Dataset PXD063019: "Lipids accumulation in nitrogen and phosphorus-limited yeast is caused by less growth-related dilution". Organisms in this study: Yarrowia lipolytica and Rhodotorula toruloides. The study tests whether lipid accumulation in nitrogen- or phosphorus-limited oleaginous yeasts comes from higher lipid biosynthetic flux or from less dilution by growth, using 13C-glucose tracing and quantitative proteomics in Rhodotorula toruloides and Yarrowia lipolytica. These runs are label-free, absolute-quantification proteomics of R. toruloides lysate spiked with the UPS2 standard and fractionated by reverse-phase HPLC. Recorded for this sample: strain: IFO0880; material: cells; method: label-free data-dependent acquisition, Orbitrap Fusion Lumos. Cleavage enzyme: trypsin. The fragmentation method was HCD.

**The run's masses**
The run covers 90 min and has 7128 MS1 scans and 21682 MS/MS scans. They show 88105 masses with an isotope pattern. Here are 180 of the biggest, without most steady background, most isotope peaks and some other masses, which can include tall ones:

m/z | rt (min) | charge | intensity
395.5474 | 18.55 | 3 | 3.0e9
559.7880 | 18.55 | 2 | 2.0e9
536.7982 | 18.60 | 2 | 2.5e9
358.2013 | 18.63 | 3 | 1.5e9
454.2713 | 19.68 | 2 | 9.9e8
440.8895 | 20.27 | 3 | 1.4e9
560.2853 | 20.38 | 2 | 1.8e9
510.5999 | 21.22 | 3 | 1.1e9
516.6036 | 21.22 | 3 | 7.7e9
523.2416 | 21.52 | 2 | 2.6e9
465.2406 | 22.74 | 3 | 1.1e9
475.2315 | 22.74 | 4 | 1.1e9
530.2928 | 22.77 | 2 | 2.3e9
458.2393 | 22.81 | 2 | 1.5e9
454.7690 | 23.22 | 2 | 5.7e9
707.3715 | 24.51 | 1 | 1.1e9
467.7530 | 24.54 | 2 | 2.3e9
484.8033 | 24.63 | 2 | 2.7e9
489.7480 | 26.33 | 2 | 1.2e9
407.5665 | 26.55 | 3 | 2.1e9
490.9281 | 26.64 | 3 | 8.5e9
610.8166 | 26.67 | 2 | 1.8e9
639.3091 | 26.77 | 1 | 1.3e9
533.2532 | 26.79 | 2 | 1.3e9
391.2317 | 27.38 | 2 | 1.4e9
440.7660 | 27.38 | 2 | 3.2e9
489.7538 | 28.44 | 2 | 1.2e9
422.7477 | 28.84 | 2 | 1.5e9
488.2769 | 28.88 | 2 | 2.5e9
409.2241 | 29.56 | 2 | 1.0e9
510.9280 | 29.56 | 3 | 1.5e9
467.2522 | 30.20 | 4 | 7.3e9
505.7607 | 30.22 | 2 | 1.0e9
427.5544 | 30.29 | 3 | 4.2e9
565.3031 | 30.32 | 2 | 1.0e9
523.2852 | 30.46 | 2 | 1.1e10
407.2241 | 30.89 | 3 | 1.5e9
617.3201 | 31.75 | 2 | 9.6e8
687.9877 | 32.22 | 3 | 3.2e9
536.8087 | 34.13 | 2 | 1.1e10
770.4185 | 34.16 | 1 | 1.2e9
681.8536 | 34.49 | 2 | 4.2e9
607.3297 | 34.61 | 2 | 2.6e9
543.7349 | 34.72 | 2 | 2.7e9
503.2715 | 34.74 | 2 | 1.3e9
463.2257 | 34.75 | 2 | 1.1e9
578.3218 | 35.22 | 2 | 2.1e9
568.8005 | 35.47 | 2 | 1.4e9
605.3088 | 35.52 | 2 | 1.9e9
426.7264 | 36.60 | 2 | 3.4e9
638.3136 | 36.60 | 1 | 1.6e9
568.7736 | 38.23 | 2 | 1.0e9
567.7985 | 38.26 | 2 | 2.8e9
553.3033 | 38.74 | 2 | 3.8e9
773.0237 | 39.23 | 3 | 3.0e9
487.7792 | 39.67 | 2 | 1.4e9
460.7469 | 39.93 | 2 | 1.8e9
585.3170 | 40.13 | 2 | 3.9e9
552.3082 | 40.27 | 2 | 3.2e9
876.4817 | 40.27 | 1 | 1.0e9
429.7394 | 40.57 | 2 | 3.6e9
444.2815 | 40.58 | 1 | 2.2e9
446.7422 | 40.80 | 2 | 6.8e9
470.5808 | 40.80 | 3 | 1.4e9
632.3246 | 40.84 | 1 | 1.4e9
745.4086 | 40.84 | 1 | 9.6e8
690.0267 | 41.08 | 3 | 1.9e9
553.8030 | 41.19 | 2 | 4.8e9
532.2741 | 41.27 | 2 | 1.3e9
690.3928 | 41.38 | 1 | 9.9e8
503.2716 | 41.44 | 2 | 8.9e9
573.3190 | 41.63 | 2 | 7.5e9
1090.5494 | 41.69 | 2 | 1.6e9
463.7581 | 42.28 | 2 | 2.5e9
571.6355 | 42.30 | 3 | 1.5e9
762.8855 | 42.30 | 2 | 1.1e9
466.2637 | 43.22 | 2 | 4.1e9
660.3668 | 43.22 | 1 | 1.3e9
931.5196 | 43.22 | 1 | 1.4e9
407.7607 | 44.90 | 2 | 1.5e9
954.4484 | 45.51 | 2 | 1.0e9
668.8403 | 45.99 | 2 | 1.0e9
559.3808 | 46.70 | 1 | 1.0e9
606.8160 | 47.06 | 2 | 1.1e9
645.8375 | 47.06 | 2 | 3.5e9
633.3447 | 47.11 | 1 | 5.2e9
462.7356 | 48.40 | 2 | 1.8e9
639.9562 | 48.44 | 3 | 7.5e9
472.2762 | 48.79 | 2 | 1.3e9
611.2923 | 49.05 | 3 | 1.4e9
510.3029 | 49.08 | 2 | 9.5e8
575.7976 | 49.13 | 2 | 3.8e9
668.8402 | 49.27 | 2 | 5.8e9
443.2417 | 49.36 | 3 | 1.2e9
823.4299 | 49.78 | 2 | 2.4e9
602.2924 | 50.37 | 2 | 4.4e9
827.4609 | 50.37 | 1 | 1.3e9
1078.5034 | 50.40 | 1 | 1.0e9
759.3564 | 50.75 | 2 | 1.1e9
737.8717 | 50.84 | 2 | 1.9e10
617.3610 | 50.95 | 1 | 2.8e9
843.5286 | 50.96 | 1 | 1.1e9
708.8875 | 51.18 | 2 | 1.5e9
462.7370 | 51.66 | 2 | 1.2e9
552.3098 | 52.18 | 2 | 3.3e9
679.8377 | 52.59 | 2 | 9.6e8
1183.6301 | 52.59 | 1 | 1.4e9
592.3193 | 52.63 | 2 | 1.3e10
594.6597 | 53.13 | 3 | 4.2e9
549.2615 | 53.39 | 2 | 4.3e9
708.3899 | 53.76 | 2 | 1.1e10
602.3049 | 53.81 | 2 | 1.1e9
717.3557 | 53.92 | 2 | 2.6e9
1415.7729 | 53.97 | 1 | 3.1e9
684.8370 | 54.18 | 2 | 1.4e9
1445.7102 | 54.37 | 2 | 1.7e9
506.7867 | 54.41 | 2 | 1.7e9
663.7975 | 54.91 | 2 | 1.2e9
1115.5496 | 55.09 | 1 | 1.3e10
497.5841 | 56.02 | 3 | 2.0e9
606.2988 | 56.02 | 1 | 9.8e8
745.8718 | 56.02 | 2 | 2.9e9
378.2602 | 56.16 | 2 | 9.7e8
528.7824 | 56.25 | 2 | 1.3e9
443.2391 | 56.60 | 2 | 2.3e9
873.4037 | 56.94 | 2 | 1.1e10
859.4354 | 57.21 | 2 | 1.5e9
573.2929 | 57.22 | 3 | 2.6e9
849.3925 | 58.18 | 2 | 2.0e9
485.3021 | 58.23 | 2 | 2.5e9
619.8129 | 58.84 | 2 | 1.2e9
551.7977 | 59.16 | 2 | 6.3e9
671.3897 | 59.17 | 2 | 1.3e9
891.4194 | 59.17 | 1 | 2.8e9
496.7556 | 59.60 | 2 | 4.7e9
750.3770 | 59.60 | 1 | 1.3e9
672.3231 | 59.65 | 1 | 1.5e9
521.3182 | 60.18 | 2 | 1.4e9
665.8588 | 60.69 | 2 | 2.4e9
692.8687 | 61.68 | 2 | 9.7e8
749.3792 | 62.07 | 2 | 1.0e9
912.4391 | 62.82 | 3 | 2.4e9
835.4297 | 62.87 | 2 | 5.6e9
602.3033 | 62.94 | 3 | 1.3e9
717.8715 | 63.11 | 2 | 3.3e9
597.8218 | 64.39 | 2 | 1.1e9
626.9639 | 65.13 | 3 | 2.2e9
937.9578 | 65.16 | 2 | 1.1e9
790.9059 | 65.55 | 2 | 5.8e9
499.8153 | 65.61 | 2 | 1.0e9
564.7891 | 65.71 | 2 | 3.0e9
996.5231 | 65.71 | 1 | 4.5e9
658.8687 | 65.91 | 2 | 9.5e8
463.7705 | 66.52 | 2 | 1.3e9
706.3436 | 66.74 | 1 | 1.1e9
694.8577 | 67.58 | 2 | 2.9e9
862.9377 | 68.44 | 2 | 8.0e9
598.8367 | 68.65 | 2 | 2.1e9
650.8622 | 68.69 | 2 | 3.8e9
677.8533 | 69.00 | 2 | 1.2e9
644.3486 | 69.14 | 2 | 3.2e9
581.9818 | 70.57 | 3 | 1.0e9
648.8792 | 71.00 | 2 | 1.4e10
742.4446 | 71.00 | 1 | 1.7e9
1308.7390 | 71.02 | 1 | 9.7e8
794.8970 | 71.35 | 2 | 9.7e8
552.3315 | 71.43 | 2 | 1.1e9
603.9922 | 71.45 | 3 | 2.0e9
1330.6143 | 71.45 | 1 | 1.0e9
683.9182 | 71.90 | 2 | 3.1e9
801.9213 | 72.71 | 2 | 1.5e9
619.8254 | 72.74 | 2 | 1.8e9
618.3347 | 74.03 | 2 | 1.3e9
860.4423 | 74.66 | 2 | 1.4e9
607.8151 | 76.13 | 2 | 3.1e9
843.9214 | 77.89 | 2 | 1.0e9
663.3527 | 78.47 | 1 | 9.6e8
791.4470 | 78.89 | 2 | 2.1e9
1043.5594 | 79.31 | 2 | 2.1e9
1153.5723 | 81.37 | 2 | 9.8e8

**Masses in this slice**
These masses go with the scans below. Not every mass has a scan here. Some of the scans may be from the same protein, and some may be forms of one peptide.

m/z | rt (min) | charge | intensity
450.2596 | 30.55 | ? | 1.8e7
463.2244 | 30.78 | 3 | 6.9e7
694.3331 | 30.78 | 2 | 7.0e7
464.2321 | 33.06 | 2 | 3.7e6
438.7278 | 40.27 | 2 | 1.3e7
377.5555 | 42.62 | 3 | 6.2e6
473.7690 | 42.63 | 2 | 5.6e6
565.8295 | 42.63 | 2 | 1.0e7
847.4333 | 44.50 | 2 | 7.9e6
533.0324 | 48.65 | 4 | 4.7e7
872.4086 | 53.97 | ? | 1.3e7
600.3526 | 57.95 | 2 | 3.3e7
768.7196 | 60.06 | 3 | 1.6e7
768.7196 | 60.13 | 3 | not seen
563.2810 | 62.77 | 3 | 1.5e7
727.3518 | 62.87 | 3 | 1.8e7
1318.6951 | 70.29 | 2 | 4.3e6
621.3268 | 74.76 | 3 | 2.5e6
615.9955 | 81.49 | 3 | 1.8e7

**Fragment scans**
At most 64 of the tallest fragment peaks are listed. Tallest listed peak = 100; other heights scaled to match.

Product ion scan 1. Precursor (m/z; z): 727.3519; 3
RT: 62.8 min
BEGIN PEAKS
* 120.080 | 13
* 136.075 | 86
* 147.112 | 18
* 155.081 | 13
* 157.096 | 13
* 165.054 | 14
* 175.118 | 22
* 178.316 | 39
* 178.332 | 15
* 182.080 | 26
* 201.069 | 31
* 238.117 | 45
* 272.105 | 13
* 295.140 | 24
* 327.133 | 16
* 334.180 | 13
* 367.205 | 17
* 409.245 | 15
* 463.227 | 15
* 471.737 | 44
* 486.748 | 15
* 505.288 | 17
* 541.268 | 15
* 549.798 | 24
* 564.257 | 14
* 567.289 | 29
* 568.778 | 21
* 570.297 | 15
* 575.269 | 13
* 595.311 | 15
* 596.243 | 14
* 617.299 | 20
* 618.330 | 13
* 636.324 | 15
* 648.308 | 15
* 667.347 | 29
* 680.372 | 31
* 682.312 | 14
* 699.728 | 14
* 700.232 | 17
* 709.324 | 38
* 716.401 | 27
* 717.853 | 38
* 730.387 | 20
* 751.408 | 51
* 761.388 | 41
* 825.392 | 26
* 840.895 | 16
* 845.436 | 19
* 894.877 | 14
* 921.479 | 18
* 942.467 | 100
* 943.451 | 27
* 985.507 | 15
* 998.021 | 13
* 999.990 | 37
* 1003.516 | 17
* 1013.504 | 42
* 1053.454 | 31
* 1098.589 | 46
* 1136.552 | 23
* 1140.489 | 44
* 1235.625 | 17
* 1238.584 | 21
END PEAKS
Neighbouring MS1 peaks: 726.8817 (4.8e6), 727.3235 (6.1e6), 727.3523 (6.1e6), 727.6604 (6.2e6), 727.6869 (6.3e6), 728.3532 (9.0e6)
Likeliest peptide: SAVTHAIATSC[+125.0477]APDLHQGIY, 0.90
Assigned peaks:
immonium Y 136.075
y1 182.080
b8-H2O^2 367.205
int PDLH 463.227
y8^2 471.737
b6 567.289
b11-H2O^2 575.269
y5 617.299
int PDLHQG 648.308
b7 680.372
y6 730.387
b8 751.408
b10-H2O 921.479
y8 942.467
b18^2 943.451
b19^2 999.990
y9 1013.504
b12 1238.584

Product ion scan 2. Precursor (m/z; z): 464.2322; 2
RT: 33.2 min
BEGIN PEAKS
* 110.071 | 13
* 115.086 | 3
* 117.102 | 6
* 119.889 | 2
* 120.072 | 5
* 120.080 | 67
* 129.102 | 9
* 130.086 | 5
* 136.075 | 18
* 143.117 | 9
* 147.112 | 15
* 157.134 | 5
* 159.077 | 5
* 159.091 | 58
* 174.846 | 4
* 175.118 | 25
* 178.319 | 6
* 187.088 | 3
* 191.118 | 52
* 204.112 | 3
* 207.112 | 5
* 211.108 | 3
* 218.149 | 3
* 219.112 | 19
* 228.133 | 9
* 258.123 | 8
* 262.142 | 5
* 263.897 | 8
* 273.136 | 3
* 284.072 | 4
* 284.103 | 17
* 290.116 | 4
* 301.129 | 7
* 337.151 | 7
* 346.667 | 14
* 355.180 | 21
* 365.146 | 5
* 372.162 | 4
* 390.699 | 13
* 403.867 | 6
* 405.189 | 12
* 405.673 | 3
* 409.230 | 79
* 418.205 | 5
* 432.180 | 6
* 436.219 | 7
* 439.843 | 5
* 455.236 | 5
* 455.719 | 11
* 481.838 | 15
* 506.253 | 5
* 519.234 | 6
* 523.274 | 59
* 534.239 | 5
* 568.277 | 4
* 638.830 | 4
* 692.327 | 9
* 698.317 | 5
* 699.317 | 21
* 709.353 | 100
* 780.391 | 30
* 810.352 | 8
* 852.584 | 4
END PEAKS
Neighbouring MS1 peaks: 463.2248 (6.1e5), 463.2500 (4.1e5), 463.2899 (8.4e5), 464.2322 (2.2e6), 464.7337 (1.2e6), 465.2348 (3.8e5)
Likeliest peptide: FAWNPHR, 0.75
Assigned peaks:
immonium H 110.071
immonium F 120.080
immonium W 159.091
y1 175.118
a2 191.118
b2 219.112
int AW 258.123
y4^2 262.142
int WN-CO 273.136
int WN 301.129
y5-NH3^2 346.667
y5^2 355.180
y6^2 390.699
b3 405.189
y3 409.230
p-NH3^2 455.719
y4-NH3 506.253
b4 519.234
y4 523.274
y5-NH3 692.327
y5 709.353
y6 780.391

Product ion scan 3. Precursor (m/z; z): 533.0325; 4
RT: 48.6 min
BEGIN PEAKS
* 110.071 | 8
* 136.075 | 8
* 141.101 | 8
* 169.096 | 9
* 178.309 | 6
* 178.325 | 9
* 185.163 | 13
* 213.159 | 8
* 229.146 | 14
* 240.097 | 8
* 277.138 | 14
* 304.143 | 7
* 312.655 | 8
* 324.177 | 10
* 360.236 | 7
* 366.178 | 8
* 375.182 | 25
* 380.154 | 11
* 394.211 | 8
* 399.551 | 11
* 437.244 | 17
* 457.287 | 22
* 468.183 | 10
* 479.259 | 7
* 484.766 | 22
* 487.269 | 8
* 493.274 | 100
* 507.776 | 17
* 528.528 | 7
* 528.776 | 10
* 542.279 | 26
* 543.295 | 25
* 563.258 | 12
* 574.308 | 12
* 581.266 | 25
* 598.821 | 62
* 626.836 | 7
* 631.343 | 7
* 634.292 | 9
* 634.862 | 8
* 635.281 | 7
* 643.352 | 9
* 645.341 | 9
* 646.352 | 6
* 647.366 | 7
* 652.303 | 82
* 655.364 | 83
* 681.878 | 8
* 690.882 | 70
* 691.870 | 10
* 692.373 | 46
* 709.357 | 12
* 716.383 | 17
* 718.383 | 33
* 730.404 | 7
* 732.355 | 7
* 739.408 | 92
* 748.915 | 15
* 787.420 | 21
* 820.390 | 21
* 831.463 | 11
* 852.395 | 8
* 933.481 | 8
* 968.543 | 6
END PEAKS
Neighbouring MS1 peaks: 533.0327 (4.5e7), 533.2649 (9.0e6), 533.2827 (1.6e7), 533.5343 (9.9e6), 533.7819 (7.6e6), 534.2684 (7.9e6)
Likeliest peptide: NDHTLAPALIDHLSSSPGRK, 0.99
Assigned peaks:
immonium H 110.071
int AP-CO 141.101
int AP 169.096
y4^2 229.146
y3 360.236
b7-H2O^2 366.178
b7^2 375.182
y11^3 399.551
y12^3 437.244
y4 457.287
b4 468.183
int LIDH 479.259
y9^2 484.766
y14^3 493.274
p-H2O^4 528.528
p-NH3^4 528.776
y10^2 542.279
b5-H2O 563.258
b5 581.266
y11^2 598.821
b6-H2O 634.292
b6-NH3 635.281
y12-H2O^2 646.352
b6 652.303
y12^2 655.364
y13-H2O^2 681.878
y13^2 690.882
y7 718.383
y14-H2O^2 730.404
y14^2 739.408
b8 820.390
y8 831.463
b9 933.481

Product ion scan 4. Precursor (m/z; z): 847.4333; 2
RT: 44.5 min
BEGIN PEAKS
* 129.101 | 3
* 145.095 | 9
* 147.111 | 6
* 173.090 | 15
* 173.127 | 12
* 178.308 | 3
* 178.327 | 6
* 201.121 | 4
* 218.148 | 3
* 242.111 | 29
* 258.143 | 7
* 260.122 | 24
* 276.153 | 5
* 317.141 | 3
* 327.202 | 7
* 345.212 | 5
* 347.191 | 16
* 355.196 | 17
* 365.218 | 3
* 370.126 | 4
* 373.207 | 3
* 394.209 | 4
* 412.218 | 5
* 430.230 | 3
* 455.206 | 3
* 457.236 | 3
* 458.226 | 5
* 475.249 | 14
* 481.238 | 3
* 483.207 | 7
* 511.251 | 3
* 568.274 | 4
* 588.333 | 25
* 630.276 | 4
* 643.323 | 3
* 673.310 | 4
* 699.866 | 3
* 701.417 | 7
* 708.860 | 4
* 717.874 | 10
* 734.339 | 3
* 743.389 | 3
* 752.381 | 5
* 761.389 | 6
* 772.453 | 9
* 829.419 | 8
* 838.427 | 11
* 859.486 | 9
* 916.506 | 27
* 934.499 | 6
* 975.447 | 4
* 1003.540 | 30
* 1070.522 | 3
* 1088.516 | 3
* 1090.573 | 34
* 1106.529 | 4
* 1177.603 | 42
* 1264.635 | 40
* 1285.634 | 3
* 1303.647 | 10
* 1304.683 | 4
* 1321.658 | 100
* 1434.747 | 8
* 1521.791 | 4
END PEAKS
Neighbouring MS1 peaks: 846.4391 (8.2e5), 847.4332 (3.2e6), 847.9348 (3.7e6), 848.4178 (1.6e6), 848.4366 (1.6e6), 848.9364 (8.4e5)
Likeliest peptide: TASIGSSSSGSAILQAEK, 0.99
Assigned peaks:
y1-H2O 129.101
a2 145.095
y1 147.111
b2 173.090
int SI-CO 173.127
int SI 201.121
b3-H2O 242.111
y2-H2O 258.143
b3 260.122
y2 276.153
a4 345.212
y3 347.191
b4-H2O 355.196
b4 373.207
b5-H2O 412.218
b5 430.230
y4-H2O 457.236
y4-NH3 458.226
y4 475.249
y5 588.333
b8-H2O 673.310
y6 701.417
y15^2 717.874
y16-H2O^2 752.381
y16^2 761.389
y7 772.453
p-H2O^2 838.427
y8 859.486
y9 916.506
y10 1003.540
b13-H2O 1088.516
y11 1090.573
b13 1106.529
y12 1177.603
y13 1264.635
y14-H2O 1303.647
y14 1321.658
y15 1434.747

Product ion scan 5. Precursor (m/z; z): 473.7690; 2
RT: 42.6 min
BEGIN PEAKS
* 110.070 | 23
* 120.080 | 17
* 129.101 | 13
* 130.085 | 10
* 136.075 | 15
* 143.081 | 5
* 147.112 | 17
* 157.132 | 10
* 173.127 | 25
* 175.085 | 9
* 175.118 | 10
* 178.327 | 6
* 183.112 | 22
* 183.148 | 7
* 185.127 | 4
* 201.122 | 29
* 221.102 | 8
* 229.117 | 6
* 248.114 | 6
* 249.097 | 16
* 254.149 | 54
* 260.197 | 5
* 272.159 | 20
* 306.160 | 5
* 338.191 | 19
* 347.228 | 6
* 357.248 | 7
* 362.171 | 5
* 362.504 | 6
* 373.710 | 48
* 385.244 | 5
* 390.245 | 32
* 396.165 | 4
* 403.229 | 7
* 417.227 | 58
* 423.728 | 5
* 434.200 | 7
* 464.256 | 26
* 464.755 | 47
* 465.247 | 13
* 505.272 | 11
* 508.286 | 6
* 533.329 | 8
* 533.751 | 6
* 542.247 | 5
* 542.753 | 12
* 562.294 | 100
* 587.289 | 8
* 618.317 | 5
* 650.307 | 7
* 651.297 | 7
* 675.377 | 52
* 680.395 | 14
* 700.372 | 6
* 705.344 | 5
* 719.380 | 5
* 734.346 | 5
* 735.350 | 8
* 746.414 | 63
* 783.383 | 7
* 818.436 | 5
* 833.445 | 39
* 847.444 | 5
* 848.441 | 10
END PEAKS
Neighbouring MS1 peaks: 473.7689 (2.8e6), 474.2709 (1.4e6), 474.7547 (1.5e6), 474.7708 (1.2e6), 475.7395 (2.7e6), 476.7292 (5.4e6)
Likeliest peptide: LSALGDSRK, 0.99
Assigned peaks:
y1-H2O 129.101
y1-NH3 130.085
y1 147.112
int AL-CO 157.132
a2 173.127
b2-H2O 183.112
int AL 185.127
b2 201.122
b3-H2O 254.149
b3 272.159
y6^2 338.191
a4 357.248
y7^2 373.710
b4 385.244
y3 390.245
y8^2 417.227
y4 505.272
y5 562.294
y6 675.377
y7 746.414
y8 833.445

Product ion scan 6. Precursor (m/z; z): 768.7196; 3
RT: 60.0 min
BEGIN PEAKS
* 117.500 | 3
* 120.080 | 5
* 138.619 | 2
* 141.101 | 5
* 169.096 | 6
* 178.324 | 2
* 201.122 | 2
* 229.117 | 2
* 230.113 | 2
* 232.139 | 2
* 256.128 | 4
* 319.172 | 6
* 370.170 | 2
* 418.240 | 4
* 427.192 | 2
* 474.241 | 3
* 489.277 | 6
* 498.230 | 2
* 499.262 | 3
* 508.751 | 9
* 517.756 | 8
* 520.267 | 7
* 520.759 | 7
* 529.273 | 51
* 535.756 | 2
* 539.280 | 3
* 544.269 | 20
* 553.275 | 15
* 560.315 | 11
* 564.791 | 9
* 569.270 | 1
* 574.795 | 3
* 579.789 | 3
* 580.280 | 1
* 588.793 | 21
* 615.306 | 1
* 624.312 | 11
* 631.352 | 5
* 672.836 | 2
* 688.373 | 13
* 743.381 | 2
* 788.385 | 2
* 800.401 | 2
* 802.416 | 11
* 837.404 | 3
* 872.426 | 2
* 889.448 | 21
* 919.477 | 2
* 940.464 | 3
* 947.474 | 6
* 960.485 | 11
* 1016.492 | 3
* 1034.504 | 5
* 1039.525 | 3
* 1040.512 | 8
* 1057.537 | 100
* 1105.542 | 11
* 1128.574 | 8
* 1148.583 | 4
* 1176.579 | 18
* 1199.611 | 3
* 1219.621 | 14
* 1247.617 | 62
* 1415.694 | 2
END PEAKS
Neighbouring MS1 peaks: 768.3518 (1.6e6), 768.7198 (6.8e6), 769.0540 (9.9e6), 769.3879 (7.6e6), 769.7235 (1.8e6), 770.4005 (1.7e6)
Likeliest peptide: DLNRPFGFSAAAPASNGAAAVSGR, 0.99
Assigned peaks:
immonium F 120.080
int AP-CO 141.101
int AP 169.096
a2 201.122
b2 229.117
int SAA 230.113
y2 232.139
int PAS 256.128
y3 319.172
int PASN 370.170
y4 418.240
int PASNG 427.192
b8^2 474.241
y5 489.277
int PASNGA 498.230
b4 499.262
b9-H2O^2 508.751
b9^2 517.756
y12-H2O^2 520.267
y12-NH3^2 520.759
y12^2 529.273
b10-H2O^2 544.269
b10^2 553.275
y6 560.315
y13^2 564.791
b11-H2O^2 579.789
b11-NH3^2 580.280
b11^2 588.793
b12-H2O^2 615.306
b12^2 624.312
y7 631.352
b13^2 672.836
y8 688.373
b6 743.381
b7 800.401
y9 802.416
b17^2 837.404
y10-NH3 872.426
y10 889.448
a8 919.477
b8 947.474
y11 960.485
b9-H2O 1016.492
b9 1034.504
y12-H2O 1039.525
y12-NH3 1040.512
y12 1057.537
b10 1105.542
y13 1128.574
a11 1148.583
b11 1176.579
y14 1199.611
a12 1219.621
b12 1247.617
b14 1415.694

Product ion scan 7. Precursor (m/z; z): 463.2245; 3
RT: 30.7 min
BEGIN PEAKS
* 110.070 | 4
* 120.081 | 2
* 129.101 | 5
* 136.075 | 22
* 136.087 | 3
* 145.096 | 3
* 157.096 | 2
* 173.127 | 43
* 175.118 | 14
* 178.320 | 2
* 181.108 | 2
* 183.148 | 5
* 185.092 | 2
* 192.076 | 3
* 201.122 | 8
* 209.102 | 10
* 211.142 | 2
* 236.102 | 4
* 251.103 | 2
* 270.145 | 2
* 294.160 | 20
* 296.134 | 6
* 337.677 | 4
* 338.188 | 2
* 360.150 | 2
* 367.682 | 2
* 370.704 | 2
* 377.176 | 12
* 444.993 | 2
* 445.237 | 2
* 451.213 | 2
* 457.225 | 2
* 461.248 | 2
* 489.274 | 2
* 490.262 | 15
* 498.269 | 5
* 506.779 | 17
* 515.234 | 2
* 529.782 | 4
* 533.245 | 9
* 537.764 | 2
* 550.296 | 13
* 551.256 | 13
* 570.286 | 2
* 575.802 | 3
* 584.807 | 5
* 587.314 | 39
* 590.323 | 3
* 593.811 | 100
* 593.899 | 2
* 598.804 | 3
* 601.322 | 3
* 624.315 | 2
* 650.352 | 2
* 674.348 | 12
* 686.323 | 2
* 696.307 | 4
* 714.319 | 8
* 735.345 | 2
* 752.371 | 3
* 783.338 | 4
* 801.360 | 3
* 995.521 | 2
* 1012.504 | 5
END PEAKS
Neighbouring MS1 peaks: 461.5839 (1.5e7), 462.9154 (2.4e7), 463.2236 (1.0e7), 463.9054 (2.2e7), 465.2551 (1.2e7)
Likeliest peptide: AHSPSAYSPLSDR, 0.99
Assigned peaks:
immonium H 110.070
immonium Y 136.075
int SP-CO 157.096
int LS-CO 173.127
y1 175.118
a2 181.108
int PL-CO 183.148
int SP 185.092
int LS 201.122
b2 209.102
int PL 211.142
int YS 251.103
y5^2 294.160
b3 296.134
y6^2 337.677
y3-NH3 360.150
y3 377.176
p-H2O^3 457.225
y4 490.262
b6-H2O 533.245
y10-H2O^2 537.764
b6 551.256
y5-NH3 570.286
y5 587.314
y6 674.348
a7 686.323
b7-H2O 696.307
b7 714.319
b8-H2O 783.338
b8 801.360

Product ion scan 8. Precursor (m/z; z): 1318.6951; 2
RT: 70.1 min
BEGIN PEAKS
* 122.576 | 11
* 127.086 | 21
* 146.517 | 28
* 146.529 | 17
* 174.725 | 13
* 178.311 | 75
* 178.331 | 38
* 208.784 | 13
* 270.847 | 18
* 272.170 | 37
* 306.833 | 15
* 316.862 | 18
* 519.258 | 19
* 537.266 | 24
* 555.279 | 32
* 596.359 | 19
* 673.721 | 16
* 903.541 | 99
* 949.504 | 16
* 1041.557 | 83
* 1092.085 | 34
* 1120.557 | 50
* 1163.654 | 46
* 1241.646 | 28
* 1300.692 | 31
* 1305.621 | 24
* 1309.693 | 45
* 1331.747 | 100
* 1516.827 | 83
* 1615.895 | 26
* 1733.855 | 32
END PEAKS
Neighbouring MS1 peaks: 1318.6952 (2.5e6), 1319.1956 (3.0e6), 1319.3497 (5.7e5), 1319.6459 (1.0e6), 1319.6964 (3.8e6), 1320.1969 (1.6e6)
Likeliest peptide: GPPTTTPSPNAVGGAPAPYPPLGPGLPR, 0.90
Assigned peaks:
a2 127.086
y2 272.170
b6-H2O 537.266
b6 555.279
y6 596.359
y9 903.541
y20^2 949.504
y22^2 1041.557
y23^2 1092.085
b12 1120.557
y11 1163.654
y26^2 1241.646
b15 1305.621
p-H2O^2 1309.693
y13 1331.747
y16 1516.827
y17 1615.895
b19 1733.855

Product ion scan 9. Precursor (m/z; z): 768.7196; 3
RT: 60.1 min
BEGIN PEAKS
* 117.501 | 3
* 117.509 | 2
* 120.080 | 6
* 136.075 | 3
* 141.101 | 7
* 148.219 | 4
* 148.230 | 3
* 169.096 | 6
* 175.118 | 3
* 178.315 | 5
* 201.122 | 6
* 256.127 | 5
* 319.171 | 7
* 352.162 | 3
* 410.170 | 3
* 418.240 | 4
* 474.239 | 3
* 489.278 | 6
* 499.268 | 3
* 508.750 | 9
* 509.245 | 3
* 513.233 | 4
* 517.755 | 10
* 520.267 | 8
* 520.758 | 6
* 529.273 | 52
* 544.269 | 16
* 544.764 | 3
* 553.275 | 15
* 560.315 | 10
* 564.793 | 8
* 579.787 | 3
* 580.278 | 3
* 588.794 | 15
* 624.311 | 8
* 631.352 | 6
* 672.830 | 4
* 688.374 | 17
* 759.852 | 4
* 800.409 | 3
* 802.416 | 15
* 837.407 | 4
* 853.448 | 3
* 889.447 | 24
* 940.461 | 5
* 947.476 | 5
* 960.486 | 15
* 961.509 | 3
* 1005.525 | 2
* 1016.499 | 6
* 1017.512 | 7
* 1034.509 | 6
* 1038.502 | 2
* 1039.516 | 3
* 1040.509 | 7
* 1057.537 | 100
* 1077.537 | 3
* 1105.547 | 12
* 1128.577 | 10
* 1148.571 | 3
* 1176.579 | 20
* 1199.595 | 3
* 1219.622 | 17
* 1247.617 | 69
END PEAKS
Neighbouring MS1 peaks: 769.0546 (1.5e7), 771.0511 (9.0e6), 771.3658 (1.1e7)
Same precursor as scan 6 and at about the same time. The peaks in common include that scan's y8, y9, y10, y11, y12, y12^2, y13 and y13^2.
Likeliest peptide: DLNRPFGFSAAAPASNGAAAVSGR, 0.99
Assigned peaks:
immonium F 120.080
int AP-CO 141.101
int AP 169.096
y1 175.118
a2 201.122
int PAS 256.127
y3 319.171
y4 418.240
b8^2 474.239
y5 489.278
b4 499.268
b9-H2O^2 508.750
b9-NH3^2 509.245
b9^2 517.755
y12-H2O^2 520.267
y12-NH3^2 520.758
y12^2 529.273
b10-H2O^2 544.269
b10-NH3^2 544.764
b10^2 553.275
y6 560.315
y13^2 564.793
b11-H2O^2 579.787
b11-NH3^2 580.278
b11^2 588.794
b12^2 624.311
y7 631.352
b13^2 672.830
y8 688.374
b7 800.409
y9 802.416
b17^2 837.407
y10 889.447
b8 947.476
y11 960.486
b9-H2O 1016.499
b9 1034.509
y12-NH3 1040.509
y12 1057.537
b10 1105.547
y13 1128.577
b11 1176.579
a12 1219.622
b12 1247.617

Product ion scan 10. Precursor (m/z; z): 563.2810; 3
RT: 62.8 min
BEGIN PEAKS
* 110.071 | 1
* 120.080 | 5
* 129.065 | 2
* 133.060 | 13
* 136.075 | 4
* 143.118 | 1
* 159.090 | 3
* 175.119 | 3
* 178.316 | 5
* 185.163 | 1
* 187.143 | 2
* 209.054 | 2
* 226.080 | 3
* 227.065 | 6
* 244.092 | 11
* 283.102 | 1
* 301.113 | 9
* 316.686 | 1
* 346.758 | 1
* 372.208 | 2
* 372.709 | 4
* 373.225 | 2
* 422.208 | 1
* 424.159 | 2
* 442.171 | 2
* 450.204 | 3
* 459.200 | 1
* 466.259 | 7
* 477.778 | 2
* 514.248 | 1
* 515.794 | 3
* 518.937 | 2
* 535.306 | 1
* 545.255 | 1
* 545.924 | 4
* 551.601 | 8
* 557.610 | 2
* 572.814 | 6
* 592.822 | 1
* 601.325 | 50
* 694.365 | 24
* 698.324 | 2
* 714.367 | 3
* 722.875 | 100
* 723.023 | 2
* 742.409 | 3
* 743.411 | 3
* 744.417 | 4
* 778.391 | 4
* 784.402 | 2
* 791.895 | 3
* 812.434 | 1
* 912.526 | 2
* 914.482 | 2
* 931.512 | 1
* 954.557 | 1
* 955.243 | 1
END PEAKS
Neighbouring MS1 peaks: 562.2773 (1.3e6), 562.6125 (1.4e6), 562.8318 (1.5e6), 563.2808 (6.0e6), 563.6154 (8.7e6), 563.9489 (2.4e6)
Likeliest peptide: DQGWGNVGELGRPFR, 0.99
Assigned peaks:
immonium F 120.080
immonium W 159.090
y1 175.119
b2-H2O 226.080
b2-NH3 227.065
b2 244.092
b3-H2O 283.102
b3 301.113
y5^2 316.686
y6^2 373.225
y8^2 466.259
y9^2 515.794
p-NH3^3 557.610
y10^2 572.814
y11^2 601.325
y12^2 694.365
y13-NH3^2 714.367
y13^2 722.875
y14-NH3^2 778.391
y8-NH3 914.482
y8 931.512

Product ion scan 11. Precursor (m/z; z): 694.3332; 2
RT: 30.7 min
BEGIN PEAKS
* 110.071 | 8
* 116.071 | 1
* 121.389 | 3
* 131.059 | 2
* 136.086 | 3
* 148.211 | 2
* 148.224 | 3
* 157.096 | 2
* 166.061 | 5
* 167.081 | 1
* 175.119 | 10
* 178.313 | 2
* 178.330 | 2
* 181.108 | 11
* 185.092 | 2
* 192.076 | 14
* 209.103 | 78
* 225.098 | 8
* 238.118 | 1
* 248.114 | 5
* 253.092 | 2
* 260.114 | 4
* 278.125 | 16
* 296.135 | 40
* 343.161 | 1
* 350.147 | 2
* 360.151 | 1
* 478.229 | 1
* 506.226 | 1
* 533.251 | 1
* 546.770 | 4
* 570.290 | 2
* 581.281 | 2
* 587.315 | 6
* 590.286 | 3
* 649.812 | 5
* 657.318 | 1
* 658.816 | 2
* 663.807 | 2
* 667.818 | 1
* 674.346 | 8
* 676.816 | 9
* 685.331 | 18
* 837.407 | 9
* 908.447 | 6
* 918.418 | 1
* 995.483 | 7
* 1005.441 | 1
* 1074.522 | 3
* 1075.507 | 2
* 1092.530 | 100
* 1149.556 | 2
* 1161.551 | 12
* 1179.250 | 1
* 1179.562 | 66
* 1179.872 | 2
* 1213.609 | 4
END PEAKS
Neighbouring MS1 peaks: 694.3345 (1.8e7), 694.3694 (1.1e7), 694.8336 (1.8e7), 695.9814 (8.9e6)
The same neutral mass as scan 7, in a different charge state and at about the same time. Recurring here: scan 7's b2, b3, y1, y5 and y6.
Likeliest peptide: AHSPSAYSPLSDR, 0.99
Assigned peaks:
immonium H 110.071
int SP-CO 157.096
int SP-H2O 167.081
y1 175.119
a2 181.108
int SP 185.092
b2 209.103
int HS 225.098
b3-H2O 278.125
b3 296.135
int SPSA 343.161
y3-NH3 360.151
int PSAYS 506.226
b6-H2O 533.251
y10^2 546.770
y5-NH3 570.290
y11-H2O^2 581.281
y5 587.315
y11^2 590.286
y12-H2O^2 649.812
y6-NH3 657.318
y12^2 658.816
y6 674.346
p-H2O^2 685.331
y7 837.407
y8 908.447
y9 995.483
y10-H2O 1074.522
y10-NH3 1075.507
y10 1092.530
y11-H2O 1161.551
y11 1179.562

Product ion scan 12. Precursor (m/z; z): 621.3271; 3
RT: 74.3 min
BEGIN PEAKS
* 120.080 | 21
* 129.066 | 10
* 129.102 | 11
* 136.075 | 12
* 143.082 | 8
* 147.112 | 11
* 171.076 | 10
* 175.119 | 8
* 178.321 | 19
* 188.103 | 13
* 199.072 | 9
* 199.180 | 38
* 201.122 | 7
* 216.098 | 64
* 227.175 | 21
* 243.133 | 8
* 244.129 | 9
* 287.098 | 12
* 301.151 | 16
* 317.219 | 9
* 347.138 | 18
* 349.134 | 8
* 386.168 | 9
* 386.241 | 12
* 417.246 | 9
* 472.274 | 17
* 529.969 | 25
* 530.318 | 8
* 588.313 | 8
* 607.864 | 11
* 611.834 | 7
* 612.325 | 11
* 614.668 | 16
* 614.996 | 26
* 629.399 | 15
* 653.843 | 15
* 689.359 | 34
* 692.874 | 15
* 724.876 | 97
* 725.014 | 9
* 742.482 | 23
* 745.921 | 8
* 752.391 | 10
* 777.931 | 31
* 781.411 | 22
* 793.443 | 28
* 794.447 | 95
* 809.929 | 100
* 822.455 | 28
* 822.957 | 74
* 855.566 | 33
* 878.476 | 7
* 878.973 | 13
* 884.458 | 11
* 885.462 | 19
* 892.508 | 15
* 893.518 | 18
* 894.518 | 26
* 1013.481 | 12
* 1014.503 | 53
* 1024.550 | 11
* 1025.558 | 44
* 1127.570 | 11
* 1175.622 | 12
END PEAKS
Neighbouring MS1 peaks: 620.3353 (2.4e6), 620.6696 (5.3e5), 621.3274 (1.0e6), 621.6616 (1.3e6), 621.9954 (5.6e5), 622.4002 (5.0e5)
Likeliest peptide: SGVGIAAMGVLRPDLM[+15.9949]MK, 0.45 / SGVGIAAMGVLRPDLMM[+15.9949]K, 0.45
The site of the modification is ambiguous.
Assigned peaks, taking the likeliest candidate:
y1-H2O 129.102
y1 147.112
b3 244.129
b4 301.151
y10^2 588.313
y11^2 653.843
y12^2 689.359
y13-CH4SO^2 692.874
y13^2 724.876
y15-CH4SO^2 777.931
y14^2 781.411
y15^2 809.929
y17-H2O^2 878.973
y10 1175.622

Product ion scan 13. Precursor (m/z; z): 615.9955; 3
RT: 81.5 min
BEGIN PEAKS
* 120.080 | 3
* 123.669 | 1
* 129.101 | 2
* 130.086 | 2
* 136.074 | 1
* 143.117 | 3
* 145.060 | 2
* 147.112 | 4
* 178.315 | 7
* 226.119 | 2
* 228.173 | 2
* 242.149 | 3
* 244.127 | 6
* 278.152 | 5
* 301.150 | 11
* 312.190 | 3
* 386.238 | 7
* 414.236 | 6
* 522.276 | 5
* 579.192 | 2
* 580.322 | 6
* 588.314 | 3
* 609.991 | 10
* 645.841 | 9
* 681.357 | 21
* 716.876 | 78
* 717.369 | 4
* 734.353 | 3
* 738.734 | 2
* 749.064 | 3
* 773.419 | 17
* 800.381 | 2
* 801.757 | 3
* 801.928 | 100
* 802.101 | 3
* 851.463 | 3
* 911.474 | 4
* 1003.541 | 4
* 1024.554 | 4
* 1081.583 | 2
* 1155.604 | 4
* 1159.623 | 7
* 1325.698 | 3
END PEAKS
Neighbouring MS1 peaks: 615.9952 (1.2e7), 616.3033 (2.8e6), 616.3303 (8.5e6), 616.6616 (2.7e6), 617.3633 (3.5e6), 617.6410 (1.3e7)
Likeliest peptide: SGVGIAAMGVLRPDLMMK, 0.99
Assigned peaks:
y1-H2O 129.101
y1-NH3 130.086
b2 145.060
y1 147.112
b3-H2O 226.119
int GIA 242.149
b3 244.127
y2 278.152
b4 301.150
a5 386.238
b5 414.236
y4 522.276
y10^2 580.322
p-H2O^3 609.991
y11^2 645.841
y12^2 681.357
y13^2 716.876
y6 734.353
y14^2 773.419
y15^2 801.928
y16^2 851.463
y8 1003.541
y10 1159.623

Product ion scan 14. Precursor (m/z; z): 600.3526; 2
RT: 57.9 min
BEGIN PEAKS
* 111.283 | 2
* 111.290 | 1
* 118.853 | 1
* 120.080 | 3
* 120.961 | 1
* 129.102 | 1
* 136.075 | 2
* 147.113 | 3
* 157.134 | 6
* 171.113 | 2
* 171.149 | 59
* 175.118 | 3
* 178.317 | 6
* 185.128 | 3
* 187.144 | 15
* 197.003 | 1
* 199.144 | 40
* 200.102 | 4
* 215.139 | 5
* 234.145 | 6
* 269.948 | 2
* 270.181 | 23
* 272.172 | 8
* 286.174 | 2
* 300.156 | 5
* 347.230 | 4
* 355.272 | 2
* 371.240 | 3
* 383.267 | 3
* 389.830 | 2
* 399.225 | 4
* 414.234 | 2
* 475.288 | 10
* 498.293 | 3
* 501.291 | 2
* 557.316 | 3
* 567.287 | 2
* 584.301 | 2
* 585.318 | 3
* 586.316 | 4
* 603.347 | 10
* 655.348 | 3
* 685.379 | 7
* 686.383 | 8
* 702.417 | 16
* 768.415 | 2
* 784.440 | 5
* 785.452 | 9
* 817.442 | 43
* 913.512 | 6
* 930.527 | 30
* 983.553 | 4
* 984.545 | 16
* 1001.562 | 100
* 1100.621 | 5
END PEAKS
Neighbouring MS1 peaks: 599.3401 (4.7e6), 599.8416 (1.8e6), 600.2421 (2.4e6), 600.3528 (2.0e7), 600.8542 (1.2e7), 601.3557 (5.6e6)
Likeliest peptide: VVALDVQGALSK, 0.99
Assigned peaks:
y1-H2O 129.102
y1 147.113
int AL-CO 157.134
int VA 171.113
a2 171.149
int AL 185.128
b2 199.144
y2 234.145
b3 270.181
int ALD 300.156
y3 347.230
a4 355.272
b4 383.267
int VALD 399.225
y5 475.288
b5 498.293
y10^2 501.291
y6-NH3 586.316
y6 603.347
y7 702.417
y8 817.442
y9 930.527
y10-H2O 983.553
y10-NH3 984.545
y10 1001.562

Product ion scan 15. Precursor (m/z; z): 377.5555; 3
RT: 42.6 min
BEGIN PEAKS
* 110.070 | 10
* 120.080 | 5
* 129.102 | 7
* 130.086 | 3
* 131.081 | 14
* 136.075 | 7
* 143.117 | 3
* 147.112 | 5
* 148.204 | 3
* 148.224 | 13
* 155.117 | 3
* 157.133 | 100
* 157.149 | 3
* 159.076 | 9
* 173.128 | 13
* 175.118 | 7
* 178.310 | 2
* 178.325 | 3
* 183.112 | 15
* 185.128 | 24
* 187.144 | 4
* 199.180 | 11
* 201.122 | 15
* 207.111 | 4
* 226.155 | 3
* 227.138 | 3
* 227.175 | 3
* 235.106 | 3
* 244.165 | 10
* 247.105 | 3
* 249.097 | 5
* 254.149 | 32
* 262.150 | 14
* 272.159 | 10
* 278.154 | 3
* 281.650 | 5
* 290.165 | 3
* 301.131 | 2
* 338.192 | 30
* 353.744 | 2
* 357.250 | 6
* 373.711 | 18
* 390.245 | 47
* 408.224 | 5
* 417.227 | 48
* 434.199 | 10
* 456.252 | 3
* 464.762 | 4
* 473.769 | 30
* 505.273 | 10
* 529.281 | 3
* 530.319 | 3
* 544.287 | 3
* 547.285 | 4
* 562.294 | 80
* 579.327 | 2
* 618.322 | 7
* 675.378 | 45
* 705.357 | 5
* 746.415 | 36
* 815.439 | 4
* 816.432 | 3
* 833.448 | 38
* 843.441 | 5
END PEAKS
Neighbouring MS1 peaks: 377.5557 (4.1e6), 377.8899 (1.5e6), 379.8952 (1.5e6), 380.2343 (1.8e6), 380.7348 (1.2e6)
Compared with scan 5, this peptide measures about 184.12 Da heavier. The two peak together, so the shorter may have broken off the longer in the ion source. Shared peaks include that scan's y4, y5, y6, y6^2, y7, y7^2, y8 and y8^2.
Likeliest peptide: ALLSALGDSRK, 0.99
Assigned peaks:
y1-H2O 129.102
y1-NH3 130.086
int SA-CO 131.081
y1 147.112
a2 157.133
int SA 159.076
int LS-CO 173.128
int LS-H2O 183.112
b2 185.128
int LL-CO 199.180
int LS 201.122
int LL 227.175
int LSA-H2O 254.149
int LSA 272.159
y5^2 281.650
y6^2 338.192
y7^2 373.711
y3 390.245
y8-H2O^2 408.224
y8^2 417.227
y9-H2O^2 464.762
y9^2 473.769
y4 505.273
y5-H2O 544.287
y5 562.294
y6 675.378
y7 746.415
y8-H2O 815.439
y8 833.448

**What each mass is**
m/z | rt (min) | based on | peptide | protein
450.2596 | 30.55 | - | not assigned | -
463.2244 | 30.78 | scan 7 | AHSPSAYSPLSDR | Nucleotide-diphospho-sugar transferase domain-containing protein (A0A2S9ZYA6)
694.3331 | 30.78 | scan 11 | AHSPSAYSPLSDR | Nucleotide-diphospho-sugar transferase domain-containing protein (A0A2S9ZYA6)
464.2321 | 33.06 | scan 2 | FAWNPHR (uncertain) | Nucleotide-diphospho-sugar transferase domain-containing protein (A0A2S9ZYA6), if the peptide is right
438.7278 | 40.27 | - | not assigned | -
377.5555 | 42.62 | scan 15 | ALLSALGDSRK | BY PROTMAP: gi|472588188|gb|EMS25660.1| nucleoporin [Rhodosporidium toruloides NP11] gi|647395974|emb|CDR37945.1| RHTO0S03e01200g1_1 [Rhodosporidium toruloides] (A0A0K3CMG7)
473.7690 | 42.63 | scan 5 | LSALGDSRK | BY PROTMAP: gi|472588188|gb|EMS25660.1| nucleoporin [Rhodosporidium toruloides NP11] gi|647395974|emb|CDR37945.1| RHTO0S03e01200g1_1 [Rhodosporidium toruloides] (A0A0K3CMG7)
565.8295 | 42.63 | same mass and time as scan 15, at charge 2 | ALLSALGDSRK | BY PROTMAP: gi|472588188|gb|EMS25660.1| nucleoporin [Rhodosporidium toruloides NP11] gi|647395974|emb|CDR37945.1| RHTO0S03e01200g1_1 [Rhodosporidium toruloides] (A0A0K3CMG7)
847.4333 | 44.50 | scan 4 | TASIGSSSSGSAILQAEK | BY PROTMAP: gi|472588188|gb|EMS25660.1| nucleoporin [Rhodosporidium toruloides NP11] gi|647395974|emb|CDR37945.1| RHTO0S03e01200g1_1 [Rhodosporidium toruloides] (A0A0K3CMG7)
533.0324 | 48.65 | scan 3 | NDHTLAPALIDHLSSSPGRK | BY PROTMAP: gi|472588188|gb|EMS25660.1| nucleoporin [Rhodosporidium toruloides NP11] gi|647395974|emb|CDR37945.1| RHTO0S03e01200g1_1 [Rhodosporidium toruloides] (A0A0K3CMG7)
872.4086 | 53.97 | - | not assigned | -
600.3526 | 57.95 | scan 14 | VVALDVQGALSK | BY PROTMAP: gi|472588188|gb|EMS25660.1| nucleoporin [Rhodosporidium toruloides NP11] gi|647395974|emb|CDR37945.1| RHTO0S03e01200g1_1 [Rhodosporidium toruloides] (A0A0K3CMG7)
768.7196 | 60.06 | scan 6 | DLNRPFGFSAAAPASNGAAAVSGR | non-specific serine/threonine protein kinase (A0A2S9ZXD3)
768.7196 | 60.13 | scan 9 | DLNRPFGFSAAAPASNGAAAVSGR | non-specific serine/threonine protein kinase (A0A2S9ZXD3)
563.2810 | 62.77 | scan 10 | DQGWGNVGELGRPFR | non-specific serine/threonine protein kinase (A0A2S9ZXD3)
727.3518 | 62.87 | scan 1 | SAVTHAIATSC[+125.0477]APDLHQGIY | BY PROTMAP: gi|472588188|gb|EMS25660.1| nucleoporin [Rhodosporidium toruloides NP11] gi|647395974|emb|CDR37945.1| RHTO0S03e01200g1_1 [Rhodosporidium toruloides] (A0A0K3CMG7)
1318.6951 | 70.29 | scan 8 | GPPTTTPSPNAVGGAPAPYPPLGPGLPR | non-specific serine/threonine protein kinase (A0A2S9ZXD3)
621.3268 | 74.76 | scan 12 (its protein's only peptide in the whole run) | SGVGIAAMGVLRPDLM[+15.9949]MK (site uncertain) | V-type proton ATPase proteolipid subunit (A0A061BCF8) (rests on one peptide)
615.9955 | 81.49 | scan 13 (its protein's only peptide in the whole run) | SGVGIAAMGVLRPDLMMK | V-type proton ATPase proteolipid subunit (A0A061BCF8) (rests on one peptide)

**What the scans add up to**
- Scans 1, 3, 4, 5, 14 and 15: 6 peptides of BY PROTMAP: gi|472588188|gb|EMS25660.1| nucleoporin [Rhodosporidium toruloides NP11] gi|647395974|emb|CDR37945.1| RHTO0S03e01200g1_1 [Rhodosporidium toruloides] (FGENESH: predicted gene_8.77, A0A0K3CMG7). These scans cover residues 695-714, 791-808, 1266-1277, 1288-1298 and 1301-1320 of its 2003 residues.
- Scans 6, 8, 9 and 10: 3 peptides of non-specific serine/threonine protein kinase (AAT19DRAFT_11164, A0A2S9ZXD3). These scans cover residues 636-663 and 710-748 of its 1108 residues.